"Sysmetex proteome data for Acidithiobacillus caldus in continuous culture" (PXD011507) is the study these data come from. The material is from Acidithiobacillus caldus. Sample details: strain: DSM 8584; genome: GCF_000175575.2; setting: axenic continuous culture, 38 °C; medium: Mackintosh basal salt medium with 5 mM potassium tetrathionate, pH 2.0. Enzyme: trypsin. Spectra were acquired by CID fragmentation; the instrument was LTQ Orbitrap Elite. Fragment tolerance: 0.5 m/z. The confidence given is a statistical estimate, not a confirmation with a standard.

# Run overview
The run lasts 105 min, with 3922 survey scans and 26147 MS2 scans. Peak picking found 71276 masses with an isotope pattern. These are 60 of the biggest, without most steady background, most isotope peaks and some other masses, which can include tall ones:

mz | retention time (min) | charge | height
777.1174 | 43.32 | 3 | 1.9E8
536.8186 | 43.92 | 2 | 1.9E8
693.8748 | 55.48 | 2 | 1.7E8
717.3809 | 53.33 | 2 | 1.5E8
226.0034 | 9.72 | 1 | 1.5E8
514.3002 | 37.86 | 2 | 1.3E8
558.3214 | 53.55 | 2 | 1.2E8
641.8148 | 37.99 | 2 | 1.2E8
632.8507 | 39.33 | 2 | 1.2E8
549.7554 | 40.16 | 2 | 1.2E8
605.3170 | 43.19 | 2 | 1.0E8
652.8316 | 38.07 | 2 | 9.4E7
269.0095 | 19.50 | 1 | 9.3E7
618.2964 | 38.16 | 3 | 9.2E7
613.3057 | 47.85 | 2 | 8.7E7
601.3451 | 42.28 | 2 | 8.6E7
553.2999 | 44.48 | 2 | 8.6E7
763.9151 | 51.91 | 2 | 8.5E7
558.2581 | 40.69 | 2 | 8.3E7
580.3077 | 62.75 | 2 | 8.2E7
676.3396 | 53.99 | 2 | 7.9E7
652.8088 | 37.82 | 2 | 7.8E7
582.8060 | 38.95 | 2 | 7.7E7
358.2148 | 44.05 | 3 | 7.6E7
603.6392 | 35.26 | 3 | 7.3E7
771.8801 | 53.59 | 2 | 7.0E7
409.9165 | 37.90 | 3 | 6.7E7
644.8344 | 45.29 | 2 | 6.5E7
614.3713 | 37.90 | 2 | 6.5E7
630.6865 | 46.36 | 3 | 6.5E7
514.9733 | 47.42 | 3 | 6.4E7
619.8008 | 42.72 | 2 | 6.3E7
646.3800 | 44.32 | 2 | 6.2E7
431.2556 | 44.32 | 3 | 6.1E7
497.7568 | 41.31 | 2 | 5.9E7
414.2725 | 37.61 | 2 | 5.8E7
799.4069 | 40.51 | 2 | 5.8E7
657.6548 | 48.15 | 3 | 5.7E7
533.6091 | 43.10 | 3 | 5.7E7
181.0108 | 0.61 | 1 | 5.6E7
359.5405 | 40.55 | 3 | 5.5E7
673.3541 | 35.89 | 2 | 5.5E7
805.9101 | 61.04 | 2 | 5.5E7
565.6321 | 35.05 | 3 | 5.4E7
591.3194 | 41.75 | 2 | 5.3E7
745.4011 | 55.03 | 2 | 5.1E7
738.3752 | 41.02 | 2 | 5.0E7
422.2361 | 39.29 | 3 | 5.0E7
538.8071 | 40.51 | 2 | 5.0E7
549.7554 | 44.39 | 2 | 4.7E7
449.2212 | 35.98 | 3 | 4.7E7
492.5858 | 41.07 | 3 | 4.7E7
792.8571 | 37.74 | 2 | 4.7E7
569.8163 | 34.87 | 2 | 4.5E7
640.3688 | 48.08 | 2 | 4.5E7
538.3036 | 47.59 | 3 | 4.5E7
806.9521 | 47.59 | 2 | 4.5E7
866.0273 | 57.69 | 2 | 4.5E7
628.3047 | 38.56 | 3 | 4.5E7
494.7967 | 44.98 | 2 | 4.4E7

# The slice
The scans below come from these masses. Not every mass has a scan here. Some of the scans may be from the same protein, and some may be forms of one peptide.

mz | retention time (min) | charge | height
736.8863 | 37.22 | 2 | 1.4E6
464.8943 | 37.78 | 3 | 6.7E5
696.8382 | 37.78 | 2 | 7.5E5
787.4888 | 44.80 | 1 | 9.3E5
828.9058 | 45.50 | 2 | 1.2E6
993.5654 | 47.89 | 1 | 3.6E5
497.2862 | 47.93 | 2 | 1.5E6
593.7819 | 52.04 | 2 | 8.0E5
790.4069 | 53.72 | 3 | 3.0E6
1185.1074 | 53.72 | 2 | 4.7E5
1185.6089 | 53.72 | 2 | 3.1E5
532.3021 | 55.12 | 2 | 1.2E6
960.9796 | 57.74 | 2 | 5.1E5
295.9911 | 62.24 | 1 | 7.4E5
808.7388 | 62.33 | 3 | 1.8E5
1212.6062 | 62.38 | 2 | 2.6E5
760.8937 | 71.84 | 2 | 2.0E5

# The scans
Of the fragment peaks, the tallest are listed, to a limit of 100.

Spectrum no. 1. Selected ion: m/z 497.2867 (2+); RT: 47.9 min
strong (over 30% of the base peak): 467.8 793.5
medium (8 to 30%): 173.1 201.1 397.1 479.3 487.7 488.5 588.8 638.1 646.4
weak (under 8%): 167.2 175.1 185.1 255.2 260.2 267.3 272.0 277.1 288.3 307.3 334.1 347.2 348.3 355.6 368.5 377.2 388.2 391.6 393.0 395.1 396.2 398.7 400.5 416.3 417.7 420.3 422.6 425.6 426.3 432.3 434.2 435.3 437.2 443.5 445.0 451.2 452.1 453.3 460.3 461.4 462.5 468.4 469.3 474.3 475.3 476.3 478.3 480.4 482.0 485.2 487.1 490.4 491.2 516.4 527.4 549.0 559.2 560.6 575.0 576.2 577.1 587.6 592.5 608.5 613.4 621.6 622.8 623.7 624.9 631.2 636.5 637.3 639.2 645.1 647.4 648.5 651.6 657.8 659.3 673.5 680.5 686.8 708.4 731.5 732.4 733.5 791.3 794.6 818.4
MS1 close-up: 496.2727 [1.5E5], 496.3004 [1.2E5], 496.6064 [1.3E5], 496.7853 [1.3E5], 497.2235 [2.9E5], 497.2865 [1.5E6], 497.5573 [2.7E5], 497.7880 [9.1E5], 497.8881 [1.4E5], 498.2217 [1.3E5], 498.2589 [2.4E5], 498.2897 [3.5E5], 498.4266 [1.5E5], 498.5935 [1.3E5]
Labelled peaks: 173.1 -> a2, 201.1 -> b2, 347.2 -> y3, 397.1 -> y7(2+), 460.3 -> y4, 461.4 -> y4 iso1, 488.5 -> p-H2O(2+), 646.4 -> y6, 647.4 -> b6, 793.5 -> y7, 794.6 -> y7 iso1
Potential peptides:
1. TVFSVLAEK (95%)
Source protein: Formate dehydrogenase (BAE30_07345, A0A1E7YWK7)

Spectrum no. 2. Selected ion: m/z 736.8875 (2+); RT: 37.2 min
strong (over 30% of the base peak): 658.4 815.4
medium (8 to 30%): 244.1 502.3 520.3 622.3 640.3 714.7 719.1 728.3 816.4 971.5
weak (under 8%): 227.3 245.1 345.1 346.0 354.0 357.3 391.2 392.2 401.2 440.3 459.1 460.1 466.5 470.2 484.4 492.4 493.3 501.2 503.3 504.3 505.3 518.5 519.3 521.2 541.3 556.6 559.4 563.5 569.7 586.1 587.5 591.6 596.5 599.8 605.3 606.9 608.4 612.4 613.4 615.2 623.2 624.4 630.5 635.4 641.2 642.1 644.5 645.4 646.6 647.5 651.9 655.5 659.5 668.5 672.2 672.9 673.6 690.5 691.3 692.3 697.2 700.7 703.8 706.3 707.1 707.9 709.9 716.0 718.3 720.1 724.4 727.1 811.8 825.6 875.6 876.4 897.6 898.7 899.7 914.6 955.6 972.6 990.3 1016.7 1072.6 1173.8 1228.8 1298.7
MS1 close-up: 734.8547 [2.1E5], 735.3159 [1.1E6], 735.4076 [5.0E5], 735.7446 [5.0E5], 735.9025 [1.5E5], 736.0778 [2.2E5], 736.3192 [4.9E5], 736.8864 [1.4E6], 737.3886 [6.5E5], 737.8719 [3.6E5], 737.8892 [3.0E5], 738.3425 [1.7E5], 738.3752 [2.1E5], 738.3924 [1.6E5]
Labelled peaks: 401.2 -> b4, 484.4 -> b5-H2O, 502.3 -> b5, 541.3 -> b6-H2O, 559.4 -> b6, 640.3 -> b7-H2O, 641.2 -> b7-H2O iso1, 658.4 -> b7, 659.5 -> b7 iso1, 718.3 -> y6, 815.4 -> y7, 816.4 -> y7 iso1, 914.6 -> y8, 971.5 -> y9, 972.6 -> y9 iso1, 1072.6 -> y10
Potential peptides:
1. VAETTGVPAETIER (99%)
Source protein: Formate dehydrogenase (BAE30_07345, A0A1E7YWK7)

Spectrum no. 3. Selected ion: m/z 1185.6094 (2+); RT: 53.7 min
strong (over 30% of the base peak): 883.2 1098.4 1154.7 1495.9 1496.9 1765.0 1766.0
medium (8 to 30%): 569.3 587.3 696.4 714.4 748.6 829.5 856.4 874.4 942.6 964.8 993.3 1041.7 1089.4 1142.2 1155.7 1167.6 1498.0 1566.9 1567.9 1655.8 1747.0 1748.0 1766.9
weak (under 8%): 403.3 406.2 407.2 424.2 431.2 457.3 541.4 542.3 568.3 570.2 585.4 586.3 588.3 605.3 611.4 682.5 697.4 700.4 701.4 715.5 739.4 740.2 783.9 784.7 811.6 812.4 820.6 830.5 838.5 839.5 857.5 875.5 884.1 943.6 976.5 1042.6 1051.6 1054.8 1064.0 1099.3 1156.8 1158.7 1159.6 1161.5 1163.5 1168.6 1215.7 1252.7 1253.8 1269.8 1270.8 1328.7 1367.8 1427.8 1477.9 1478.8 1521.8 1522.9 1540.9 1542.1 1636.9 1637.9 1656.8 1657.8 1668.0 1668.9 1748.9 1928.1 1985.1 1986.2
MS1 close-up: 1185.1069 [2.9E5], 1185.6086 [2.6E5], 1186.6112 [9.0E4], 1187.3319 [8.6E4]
Labelled peaks: 424.2 -> b5-H2O, 457.3 -> y4, 568.3 -> y5-NH3, 585.4 -> y5, 586.3 -> y5 iso1, 587.3 -> b6-H2O, 605.3 -> b6, 696.4 -> y6-H2O, 714.4 -> y6, 715.5 -> y6 iso1, 748.6 -> y13(2+), 812.4 -> y7-NH3, 829.5 -> y7, 830.5 -> y7 iso1, 856.4 -> b9-H2O, 874.4 -> b9, 875.5 -> b9 iso1, 883.2 -> y16(2+), 942.6 -> y8, 964.8 -> y17(2+), 993.3 -> y18(2+), 1041.7 -> y9, 1042.6 -> y9 iso1, 1089.4 -> y20-H2O(2+), 1098.4 -> y20(2+), 1154.7 -> y10, 1155.7 -> y10 iso1, 1215.7 -> b12, 1252.7 -> y11-NH3, 1253.8 -> y11-NH3 iso1, 1269.8 -> y11, 1270.8 -> y11 iso1, 1328.7 -> b13, 1427.8 -> b14, 1477.9 -> y13-H2O, 1478.8 -> y13-NH3, 1495.9 -> y13, 1496.9 -> y13 iso1, 1540.9 -> b15, 1566.9 -> y14, 1567.9 -> y14 iso1, 1655.8 -> b16, 1656.8 -> b16 iso1, 1668.0 -> y15, 1668.9 -> y15 iso1, 1747.0 -> y16-H2O, 1748.0 -> y16-H2O iso1, 1765.0 -> y16, 1766.0 -> y16 iso1, 1928.1 -> y17, 1985.1 -> y18, 1986.2 -> y18 iso1
Potential peptides:
1. SSPLGYPTAPEDLVIDEQGRPK selected as M+1 (99%)
Source protein: Formate dehydrogenase (BAE30_07345, A0A1E7YWK7)

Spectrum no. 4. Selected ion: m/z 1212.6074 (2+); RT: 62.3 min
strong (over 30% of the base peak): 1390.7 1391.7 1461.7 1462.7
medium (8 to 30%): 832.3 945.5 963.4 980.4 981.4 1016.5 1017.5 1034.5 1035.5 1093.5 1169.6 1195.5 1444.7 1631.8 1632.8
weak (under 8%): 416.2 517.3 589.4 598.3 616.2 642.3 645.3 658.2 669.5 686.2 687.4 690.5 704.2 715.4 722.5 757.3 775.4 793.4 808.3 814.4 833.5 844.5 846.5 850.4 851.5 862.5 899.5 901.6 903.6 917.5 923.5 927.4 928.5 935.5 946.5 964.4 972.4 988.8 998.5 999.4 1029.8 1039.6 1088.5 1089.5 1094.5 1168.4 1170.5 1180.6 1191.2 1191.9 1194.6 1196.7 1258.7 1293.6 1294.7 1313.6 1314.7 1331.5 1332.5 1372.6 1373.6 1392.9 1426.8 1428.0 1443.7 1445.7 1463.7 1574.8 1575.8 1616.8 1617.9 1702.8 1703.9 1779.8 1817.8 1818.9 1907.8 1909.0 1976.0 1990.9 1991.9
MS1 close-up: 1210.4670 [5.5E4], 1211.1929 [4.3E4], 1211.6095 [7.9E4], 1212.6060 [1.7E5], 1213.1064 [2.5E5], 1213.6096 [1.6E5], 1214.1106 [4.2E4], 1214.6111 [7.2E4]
Labelled peaks: 416.2 -> y4, 517.3 -> y5, 589.4 -> b6-H2O, 645.3 -> y6, 704.2 -> b7-H2O, 775.4 -> b8-H2O, 793.4 -> b8, 808.3 -> y7, 832.3 -> b9-H2O, 833.5 -> b9-H2O iso1, 850.4 -> b9, 851.5 -> b9 iso1, 923.5 -> y8, 935.5 -> a10, 945.5 -> b10-H2O, 963.4 -> b10, 964.4 -> b10 iso1, 980.4 -> y9, 981.4 -> y9 iso1, 1016.5 -> b11-H2O, 1017.5 -> b11-H2O iso1, 1034.5 -> b11, 1035.5 -> b11 iso1, 1093.5 -> y10, 1094.5 -> y10 iso1, 1293.6 -> y12, 1294.7 -> y12 iso1, 1313.6 -> b14-H2O, 1331.5 -> b14, 1332.5 -> b14 iso1, 1372.6 -> y13-H2O, 1373.6 -> y13-NH3, 1390.7 -> y13, 1391.7 -> y13 iso1, 1426.8 -> b15-H2O, 1428.0 -> b15-H2O iso1, 1443.7 -> y14-H2O, 1444.7 -> b15, 1445.7 -> b15 iso1, 1461.7 -> y14, 1462.7 -> y14 iso1, 1574.8 -> y15, 1575.8 -> y15 iso1, 1616.8 -> b17, 1617.9 -> b17 iso1, 1631.8 -> y16, 1632.8 -> y16 iso1, 1702.8 -> y17, 1703.9 -> y17 iso1, 1779.8 -> b18, 1907.8 -> b19, 1909.0 -> b19 iso1, 1990.9 -> b20-H2O, 1991.9 -> b20-NH3
Potential peptides:
1. TFVTGTDAGIAPSLLGDYQTPDGK (99%)
Source protein: Formate dehydrogenase (BAE30_07345, A0A1E7YWK7)

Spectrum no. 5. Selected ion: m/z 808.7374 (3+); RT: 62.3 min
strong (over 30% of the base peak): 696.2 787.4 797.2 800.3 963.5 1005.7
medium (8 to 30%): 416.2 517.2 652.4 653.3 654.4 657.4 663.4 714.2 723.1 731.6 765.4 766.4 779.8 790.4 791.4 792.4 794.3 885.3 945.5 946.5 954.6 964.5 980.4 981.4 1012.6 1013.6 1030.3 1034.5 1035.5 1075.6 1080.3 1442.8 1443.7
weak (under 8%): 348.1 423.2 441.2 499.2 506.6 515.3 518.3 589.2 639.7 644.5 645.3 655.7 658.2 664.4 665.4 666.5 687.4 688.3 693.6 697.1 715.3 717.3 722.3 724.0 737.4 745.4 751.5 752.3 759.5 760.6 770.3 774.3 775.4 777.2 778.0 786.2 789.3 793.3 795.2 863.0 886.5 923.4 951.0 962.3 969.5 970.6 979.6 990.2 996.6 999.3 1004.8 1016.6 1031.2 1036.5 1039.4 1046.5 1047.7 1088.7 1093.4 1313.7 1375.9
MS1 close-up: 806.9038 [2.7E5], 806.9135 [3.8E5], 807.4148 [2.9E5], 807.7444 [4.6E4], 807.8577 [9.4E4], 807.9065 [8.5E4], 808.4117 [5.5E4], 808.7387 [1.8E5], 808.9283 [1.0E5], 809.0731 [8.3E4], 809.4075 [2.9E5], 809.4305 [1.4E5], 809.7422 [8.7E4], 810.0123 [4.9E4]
Same neutral mass as scan 4, at another charge and at about the same time. The peaks in common include scan 4's b10, b11, y4, y5, y6, y8, y9 and y10.
Labelled peaks: 348.1 -> b3, 416.2 -> y4, 499.2 -> y5-H2O, 517.2 -> y5, 645.3 -> y6, 657.4 -> b14-H2O(2+), 696.2 -> y13(2+), 722.3 -> b7, 723.1 -> b15(2+), 731.6 -> y14(2+), 751.5 -> b16(2+), 765.4 -> a8, 787.4 -> y15(2+), 790.4 -> y7-H2O, 791.4 -> y7-NH3, 800.3 -> b17-H2O(2+), 923.4 -> y8, 945.5 -> b19-H2O(2+) or b10-H2O, 954.6 -> b19(2+), 963.5 -> b10, 964.5 -> b10 iso1, 980.4 -> y9, 981.4 -> y9 iso1, 1016.6 -> b11-H2O, 1034.5 -> b11, 1035.5 -> b11 iso1, 1075.6 -> y10-H2O, 1088.7 -> y22(2+), 1093.4 -> y10
Potential peptides:
1. TFVTGTDAGIAPSLLGDYQTPDGK (99%)
Source protein: Formate dehydrogenase (BAE30_07345, A0A1E7YWK7)

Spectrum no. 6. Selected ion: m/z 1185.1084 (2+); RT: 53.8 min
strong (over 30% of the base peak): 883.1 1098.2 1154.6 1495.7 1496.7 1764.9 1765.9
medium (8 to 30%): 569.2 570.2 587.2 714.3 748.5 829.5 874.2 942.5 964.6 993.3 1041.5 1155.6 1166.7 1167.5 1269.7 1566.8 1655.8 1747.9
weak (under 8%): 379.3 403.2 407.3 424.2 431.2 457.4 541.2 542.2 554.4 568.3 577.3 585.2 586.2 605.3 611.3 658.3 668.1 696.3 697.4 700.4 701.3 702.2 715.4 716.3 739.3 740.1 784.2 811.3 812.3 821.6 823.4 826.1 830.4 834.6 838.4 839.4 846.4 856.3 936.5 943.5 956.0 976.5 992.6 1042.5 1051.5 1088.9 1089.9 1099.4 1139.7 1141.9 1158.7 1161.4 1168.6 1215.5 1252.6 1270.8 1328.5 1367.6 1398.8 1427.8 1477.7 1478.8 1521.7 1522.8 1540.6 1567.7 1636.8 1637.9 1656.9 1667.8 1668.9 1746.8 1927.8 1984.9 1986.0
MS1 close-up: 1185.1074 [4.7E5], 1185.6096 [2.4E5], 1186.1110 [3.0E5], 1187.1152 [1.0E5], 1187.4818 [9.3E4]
Labelled peaks: 424.2 -> b5-H2O, 457.4 -> y4, 568.3 -> y5-NH3, 577.3 -> a6, 585.2 -> y5, 587.2 -> b6-H2O, 605.3 -> b6, 696.3 -> y6-H2O, 697.4 -> y6-H2O iso1, 702.2 -> b7, 714.3 -> y6, 715.4 -> y6 iso1, 748.5 -> y13(2+), 811.3 -> y7-H2O, 829.5 -> y7, 830.4 -> y7 iso1, 846.4 -> a9, 856.3 -> b9-H2O, 874.2 -> y16-H2O(2+) or b9, 883.1 -> y16(2+), 942.5 -> y8, 964.6 -> y17(2+), 993.3 -> y18(2+), 1041.5 -> y9, 1042.5 -> y9 iso1, 1098.2 -> y20(2+), 1154.6 -> y10, 1155.6 -> y10 iso1, 1215.5 -> b12, 1252.6 -> y11-NH3, 1269.7 -> y11, 1270.8 -> y11 iso1, 1328.5 -> b13, 1398.8 -> y12, 1427.8 -> b14, 1477.7 -> y13-H2O, 1495.7 -> y13, 1496.7 -> y13 iso1, 1540.6 -> b15, 1566.8 -> y14, 1567.7 -> y14 iso1, 1655.8 -> b16, 1656.9 -> b16 iso1, 1667.8 -> y15, 1668.9 -> y15 iso1, 1746.8 -> y16-H2O, 1747.9 -> y16-NH3, 1764.9 -> y16, 1765.9 -> y16 iso1, 1927.8 -> y17, 1984.9 -> y18, 1986.0 -> y18 iso1
Potential peptides:
1. SSPLGYPTAPEDLVIDEQGRPK (99%)
Source protein: Formate dehydrogenase (BAE30_07345, A0A1E7YWK7)

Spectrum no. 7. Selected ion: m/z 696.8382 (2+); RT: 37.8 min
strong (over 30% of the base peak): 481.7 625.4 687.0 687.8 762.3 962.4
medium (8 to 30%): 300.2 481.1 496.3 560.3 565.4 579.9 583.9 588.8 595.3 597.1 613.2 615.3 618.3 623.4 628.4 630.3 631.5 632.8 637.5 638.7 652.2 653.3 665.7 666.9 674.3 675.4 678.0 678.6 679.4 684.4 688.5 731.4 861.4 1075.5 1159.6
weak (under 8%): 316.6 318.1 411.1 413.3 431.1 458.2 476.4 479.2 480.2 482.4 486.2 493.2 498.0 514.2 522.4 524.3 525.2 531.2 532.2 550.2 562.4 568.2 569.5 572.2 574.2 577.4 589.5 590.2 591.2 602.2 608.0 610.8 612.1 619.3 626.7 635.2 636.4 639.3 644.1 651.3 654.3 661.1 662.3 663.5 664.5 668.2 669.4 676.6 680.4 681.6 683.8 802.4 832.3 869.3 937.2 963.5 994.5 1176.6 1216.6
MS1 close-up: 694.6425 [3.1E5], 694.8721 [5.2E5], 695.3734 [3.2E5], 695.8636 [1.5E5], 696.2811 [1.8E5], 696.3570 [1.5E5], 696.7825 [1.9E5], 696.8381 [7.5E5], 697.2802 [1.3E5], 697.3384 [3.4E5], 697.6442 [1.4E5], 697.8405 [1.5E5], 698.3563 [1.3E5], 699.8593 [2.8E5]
Labelled peaks: 318.1 -> b3, 413.3 -> b4-H2O, 481.7 -> y8(2+), 486.2 -> y4, 514.2 -> b5-H2O, 532.2 -> b5, 588.8 -> y10(2+), 615.3 -> y5, 653.3 -> y11(2+), 762.3 -> y6, 861.4 -> y7, 962.4 -> y8, 963.5 -> y8 iso1, 1075.5 -> y9, 1159.6 -> b10 or y10-NH3, 1176.6 -> y10
Potential peptides:
1. SETITVFEDHSK (99%)
Source protein: Formate dehydrogenase (BAE30_07345, A0A1E7YWK7)

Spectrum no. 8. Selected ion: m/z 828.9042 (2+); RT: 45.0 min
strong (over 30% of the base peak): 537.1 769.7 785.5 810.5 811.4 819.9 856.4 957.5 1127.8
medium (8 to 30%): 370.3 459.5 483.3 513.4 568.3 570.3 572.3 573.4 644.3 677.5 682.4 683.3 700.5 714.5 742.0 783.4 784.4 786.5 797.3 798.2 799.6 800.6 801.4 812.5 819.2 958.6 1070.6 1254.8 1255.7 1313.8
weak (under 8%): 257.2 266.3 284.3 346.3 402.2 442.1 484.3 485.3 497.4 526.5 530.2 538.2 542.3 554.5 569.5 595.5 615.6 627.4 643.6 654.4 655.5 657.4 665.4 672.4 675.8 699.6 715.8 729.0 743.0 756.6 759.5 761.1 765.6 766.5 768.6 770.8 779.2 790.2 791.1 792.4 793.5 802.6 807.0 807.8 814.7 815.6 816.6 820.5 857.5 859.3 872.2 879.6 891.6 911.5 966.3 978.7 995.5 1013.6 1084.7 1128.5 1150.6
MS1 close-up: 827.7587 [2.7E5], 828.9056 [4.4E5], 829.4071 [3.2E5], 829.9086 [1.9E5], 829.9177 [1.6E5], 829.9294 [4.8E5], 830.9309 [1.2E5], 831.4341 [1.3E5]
Labelled peaks: 513.4 -> b5-NH3, 530.2 -> b5, 570.3 -> b6-NH3, 573.4 -> y5, 627.4 -> y6-NH3, 644.3 -> y6, 657.4 -> y12(2+), 672.4 -> a7, 682.4 -> b7-H2O, 700.5 -> b7, 759.5 -> y7, 783.4 -> b8-H2O, 784.4 -> b8-NH3, 801.4 -> b8, 802.6 -> b8 iso1, 819.9 -> p-H2O(2+), 856.4 -> y8, 857.5 -> y8 iso1, 957.5 -> y9, 958.6 -> y9 iso1, 995.5 -> b10-H2O, 1013.6 -> b10, 1070.6 -> y10, 1127.8 -> y11, 1313.8 -> y12
Potential peptides:
1. QSGAWGLTPDAPEATR (99%)
Source protein: Formate dehydrogenase (BAE30_07345, A0A1E7YWK7)

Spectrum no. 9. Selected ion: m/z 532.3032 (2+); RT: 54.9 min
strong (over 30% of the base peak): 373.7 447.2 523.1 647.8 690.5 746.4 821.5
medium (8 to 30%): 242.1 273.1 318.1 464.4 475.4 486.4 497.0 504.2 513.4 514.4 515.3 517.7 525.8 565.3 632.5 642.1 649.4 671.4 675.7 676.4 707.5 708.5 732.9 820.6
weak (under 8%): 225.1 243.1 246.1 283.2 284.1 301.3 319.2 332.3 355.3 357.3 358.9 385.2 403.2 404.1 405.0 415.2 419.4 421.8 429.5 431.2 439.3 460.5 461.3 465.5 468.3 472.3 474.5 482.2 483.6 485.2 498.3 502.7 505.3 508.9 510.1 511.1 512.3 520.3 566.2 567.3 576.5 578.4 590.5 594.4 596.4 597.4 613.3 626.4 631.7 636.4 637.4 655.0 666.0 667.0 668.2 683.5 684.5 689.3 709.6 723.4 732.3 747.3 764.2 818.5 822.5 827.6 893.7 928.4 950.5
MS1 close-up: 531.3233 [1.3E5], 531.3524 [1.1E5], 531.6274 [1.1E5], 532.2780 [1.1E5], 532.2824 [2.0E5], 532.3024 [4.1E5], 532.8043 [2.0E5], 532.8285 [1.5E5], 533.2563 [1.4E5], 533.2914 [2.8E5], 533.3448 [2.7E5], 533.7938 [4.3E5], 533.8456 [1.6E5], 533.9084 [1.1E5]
Labelled peaks: 318.1 -> b3, 332.3 -> y3, 373.7 -> y7(2+), 415.2 -> b4, 431.2 -> y4, 447.2 -> y8(2+), 468.3 -> b5-H2O, 486.4 -> b5, 523.1 -> p-H2O(2+), 649.4 -> y6, 746.4 -> y7, 747.3 -> y7 iso1, 950.5 -> y9
Potential peptides:
1. LGFPAFVNAK (90%)
Source protein: Formate dehydrogenase (BAE30_07345, A0A1E7YWK7)

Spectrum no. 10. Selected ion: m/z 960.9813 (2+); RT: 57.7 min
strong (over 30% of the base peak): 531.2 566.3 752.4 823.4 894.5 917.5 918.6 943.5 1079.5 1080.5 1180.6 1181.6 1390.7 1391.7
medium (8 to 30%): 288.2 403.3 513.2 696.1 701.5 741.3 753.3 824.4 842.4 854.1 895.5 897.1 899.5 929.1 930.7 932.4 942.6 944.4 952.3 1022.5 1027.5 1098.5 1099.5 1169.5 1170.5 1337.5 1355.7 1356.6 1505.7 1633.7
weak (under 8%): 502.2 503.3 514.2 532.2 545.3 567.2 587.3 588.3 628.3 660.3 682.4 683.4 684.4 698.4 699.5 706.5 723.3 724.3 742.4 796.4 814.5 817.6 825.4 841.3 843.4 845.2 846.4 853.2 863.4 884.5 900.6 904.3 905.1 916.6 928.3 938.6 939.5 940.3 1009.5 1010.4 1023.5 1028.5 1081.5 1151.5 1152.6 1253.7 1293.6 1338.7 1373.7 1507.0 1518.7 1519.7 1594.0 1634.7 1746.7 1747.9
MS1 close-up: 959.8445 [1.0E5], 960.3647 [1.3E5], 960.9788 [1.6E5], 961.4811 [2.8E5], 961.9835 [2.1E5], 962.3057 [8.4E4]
Labelled peaks: 288.2 -> y2, 403.3 -> y3, 503.3 -> a5, 513.2 -> b5-H2O, 531.2 -> b5, 532.2 -> b5 iso1, 566.3 -> y4, 567.2 -> y4 iso1, 628.3 -> b6, 696.1 -> y12(2+), 723.3 -> b7-H2O, 741.3 -> b7, 742.4 -> b7 iso1, 752.4 -> y5, 753.3 -> y5 iso1, 823.4 -> y6, 842.4 -> b8, 843.4 -> b8 iso1, 854.1 -> y15(2+), 894.5 -> y7, 895.5 -> y7 iso1, 899.5 -> b9, 900.6 -> b9 iso1, 952.3 -> p-H2O(2+), 1009.5 -> b10-H2O, 1010.4 -> b10-NH3, 1022.5 -> y8, 1023.5 -> y8 iso1, 1027.5 -> b10, 1028.5 -> b10 iso1, 1079.5 -> y9, 1080.5 -> y9 iso1, 1098.5 -> b11, 1099.5 -> b11 iso1, 1151.5 -> b12-H2O, 1152.6 -> b12-NH3, 1169.5 -> b12, 1170.5 -> b12 iso1, 1180.6 -> y10, 1181.6 -> y10 iso1, 1293.6 -> y11, 1355.7 -> b13, 1356.6 -> b13 iso1, 1373.7 -> y12-NH3, 1390.7 -> y12, 1391.7 -> y12 iso1, 1505.7 -> y13, 1518.7 -> b14, 1519.7 -> b14 iso1, 1633.7 -> b15, 1634.7 -> b15 iso1, 1746.7 -> b16
Potential peptides:
1. LTNSDPITGQAAWYDLR (99%)
Source protein: Formate dehydrogenase (BAE30_07345, A0A1E7YWK7)

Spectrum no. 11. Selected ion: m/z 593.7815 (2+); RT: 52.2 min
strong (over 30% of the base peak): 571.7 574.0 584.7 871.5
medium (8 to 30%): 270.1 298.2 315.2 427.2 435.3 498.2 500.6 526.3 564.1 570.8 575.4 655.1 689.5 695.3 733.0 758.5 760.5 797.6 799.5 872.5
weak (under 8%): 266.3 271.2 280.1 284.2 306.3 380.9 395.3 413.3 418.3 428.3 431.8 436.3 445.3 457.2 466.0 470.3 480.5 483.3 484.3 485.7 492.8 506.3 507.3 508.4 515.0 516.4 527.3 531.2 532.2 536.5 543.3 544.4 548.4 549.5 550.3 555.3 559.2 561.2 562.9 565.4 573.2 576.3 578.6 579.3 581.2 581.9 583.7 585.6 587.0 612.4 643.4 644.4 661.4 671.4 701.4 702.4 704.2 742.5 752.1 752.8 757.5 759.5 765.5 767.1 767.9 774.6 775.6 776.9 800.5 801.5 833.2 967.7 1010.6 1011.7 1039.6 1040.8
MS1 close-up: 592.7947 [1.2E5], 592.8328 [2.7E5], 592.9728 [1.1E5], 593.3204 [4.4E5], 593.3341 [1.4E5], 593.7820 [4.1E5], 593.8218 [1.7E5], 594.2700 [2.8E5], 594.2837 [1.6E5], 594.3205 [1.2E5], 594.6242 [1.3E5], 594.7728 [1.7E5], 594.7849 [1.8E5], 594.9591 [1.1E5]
Labelled peaks: 270.1 -> a2, 280.1 -> b2-H2O, 284.2 -> y2, 298.2 -> b2, 395.3 -> y3-H2O, 413.3 -> y3, 427.2 -> b3, 498.2 -> b4, 508.4 -> y4-H2O, 526.3 -> y4, 527.3 -> y4 iso1, 584.7 -> p-H2O(2+), 661.4 -> b5, 671.4 -> y5-H2O, 689.5 -> y5, 742.5 -> y6-H2O, 760.5 -> y6
Potential peptides:
1. [-17.0265]-QWEAYIEHK (99%)
Source protein: Formate dehydrogenase (BAE30_07345, A0A1E7YWK7)

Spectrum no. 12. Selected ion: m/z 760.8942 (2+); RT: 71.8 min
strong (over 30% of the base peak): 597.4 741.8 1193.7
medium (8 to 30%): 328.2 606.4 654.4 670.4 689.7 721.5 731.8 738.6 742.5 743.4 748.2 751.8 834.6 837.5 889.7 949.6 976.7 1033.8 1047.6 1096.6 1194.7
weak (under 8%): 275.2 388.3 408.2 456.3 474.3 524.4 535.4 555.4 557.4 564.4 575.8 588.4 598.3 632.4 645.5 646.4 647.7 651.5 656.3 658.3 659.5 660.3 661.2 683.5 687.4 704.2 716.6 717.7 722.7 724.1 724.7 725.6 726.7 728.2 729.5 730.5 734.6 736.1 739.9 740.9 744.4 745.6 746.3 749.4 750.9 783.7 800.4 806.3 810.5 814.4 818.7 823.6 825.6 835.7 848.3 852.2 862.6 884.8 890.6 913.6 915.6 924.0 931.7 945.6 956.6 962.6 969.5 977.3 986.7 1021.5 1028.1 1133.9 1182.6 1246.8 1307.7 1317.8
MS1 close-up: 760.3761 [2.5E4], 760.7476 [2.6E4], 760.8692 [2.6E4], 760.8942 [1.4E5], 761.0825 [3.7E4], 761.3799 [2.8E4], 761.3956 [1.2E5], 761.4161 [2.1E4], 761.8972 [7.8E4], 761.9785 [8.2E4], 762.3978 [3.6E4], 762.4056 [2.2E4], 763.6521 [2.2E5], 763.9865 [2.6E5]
Labelled peaks: 275.2 -> y3, 328.2 -> b4, 388.3 -> y4, 408.2 -> b5-NH3, 535.4 -> y5, 555.4 -> b6-NH3, 597.4 -> y11(2+), 606.4 -> y6, 654.4 -> y12(2+), 670.4 -> b7-NH3, 687.4 -> b7, 721.5 -> y7, 751.8 -> p-H2O(2+), 800.4 -> b8, 834.6 -> y8, 835.7 -> y8 iso1, 915.6 -> b9, 949.6 -> y9, 969.5 -> b10-NH3, 1096.6 -> y10, 1193.7 -> y11, 1194.7 -> y11 iso1, 1246.8 -> b12, 1307.7 -> y12, 1317.8 -> b13
Potential peptides:
1. AAANPFDLDAFLAGK (99%)
Source protein: Peptide chain release factor 3 (prfC, A0A1E7YVN0)

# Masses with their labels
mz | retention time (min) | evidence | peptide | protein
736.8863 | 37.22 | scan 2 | VAETTGVPAETIER | Formate dehydrogenase (A0A1E7YWK7)
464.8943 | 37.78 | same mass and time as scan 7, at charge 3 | SETITVFEDHSK | Formate dehydrogenase (A0A1E7YWK7)
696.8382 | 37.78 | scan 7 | SETITVFEDHSK | Formate dehydrogenase (A0A1E7YWK7)
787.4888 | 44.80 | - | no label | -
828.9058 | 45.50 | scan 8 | QSGAWGLTPDAPEATR | Formate dehydrogenase (A0A1E7YWK7)
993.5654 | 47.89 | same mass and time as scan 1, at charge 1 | TVFSVLAEK | Formate dehydrogenase (A0A1E7YWK7)
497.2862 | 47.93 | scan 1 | TVFSVLAEK | Formate dehydrogenase (A0A1E7YWK7)
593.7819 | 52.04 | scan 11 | [-17.0265]-QWEAYIEHK | Formate dehydrogenase (A0A1E7YWK7)
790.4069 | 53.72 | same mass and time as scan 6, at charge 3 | SSPLGYPTAPEDLVIDEQGRPK | Formate dehydrogenase (A0A1E7YWK7)
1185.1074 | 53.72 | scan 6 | SSPLGYPTAPEDLVIDEQGRPK | Formate dehydrogenase (A0A1E7YWK7)
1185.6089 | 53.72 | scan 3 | SSPLGYPTAPEDLVIDEQGRPK selected as M+1 | Formate dehydrogenase (A0A1E7YWK7)
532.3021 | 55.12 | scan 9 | LGFPAFVNAK | Formate dehydrogenase (A0A1E7YWK7)
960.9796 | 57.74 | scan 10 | LTNSDPITGQAAWYDLR | Formate dehydrogenase (A0A1E7YWK7)
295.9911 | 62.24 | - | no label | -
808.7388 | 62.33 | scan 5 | TFVTGTDAGIAPSLLGDYQTPDGK | Formate dehydrogenase (A0A1E7YWK7)
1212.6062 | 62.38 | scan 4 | TFVTGTDAGIAPSLLGDYQTPDGK | Formate dehydrogenase (A0A1E7YWK7)
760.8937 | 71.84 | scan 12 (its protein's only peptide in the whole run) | AAANPFDLDAFLAGK | prfC (rests on one peptide)

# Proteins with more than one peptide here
- Scans 1, 2, 3, 4, 5, 6, 7, 8, 9, 10 and 11: 9 peptides of Formate dehydrogenase (BAE30_07345, A0A1E7YWK7). These scans cover residues 2-13, 292-315, 319-327, 338-351, 452-473, 618-627, 671-679, 857-872 and 893-909 of its 954 residues.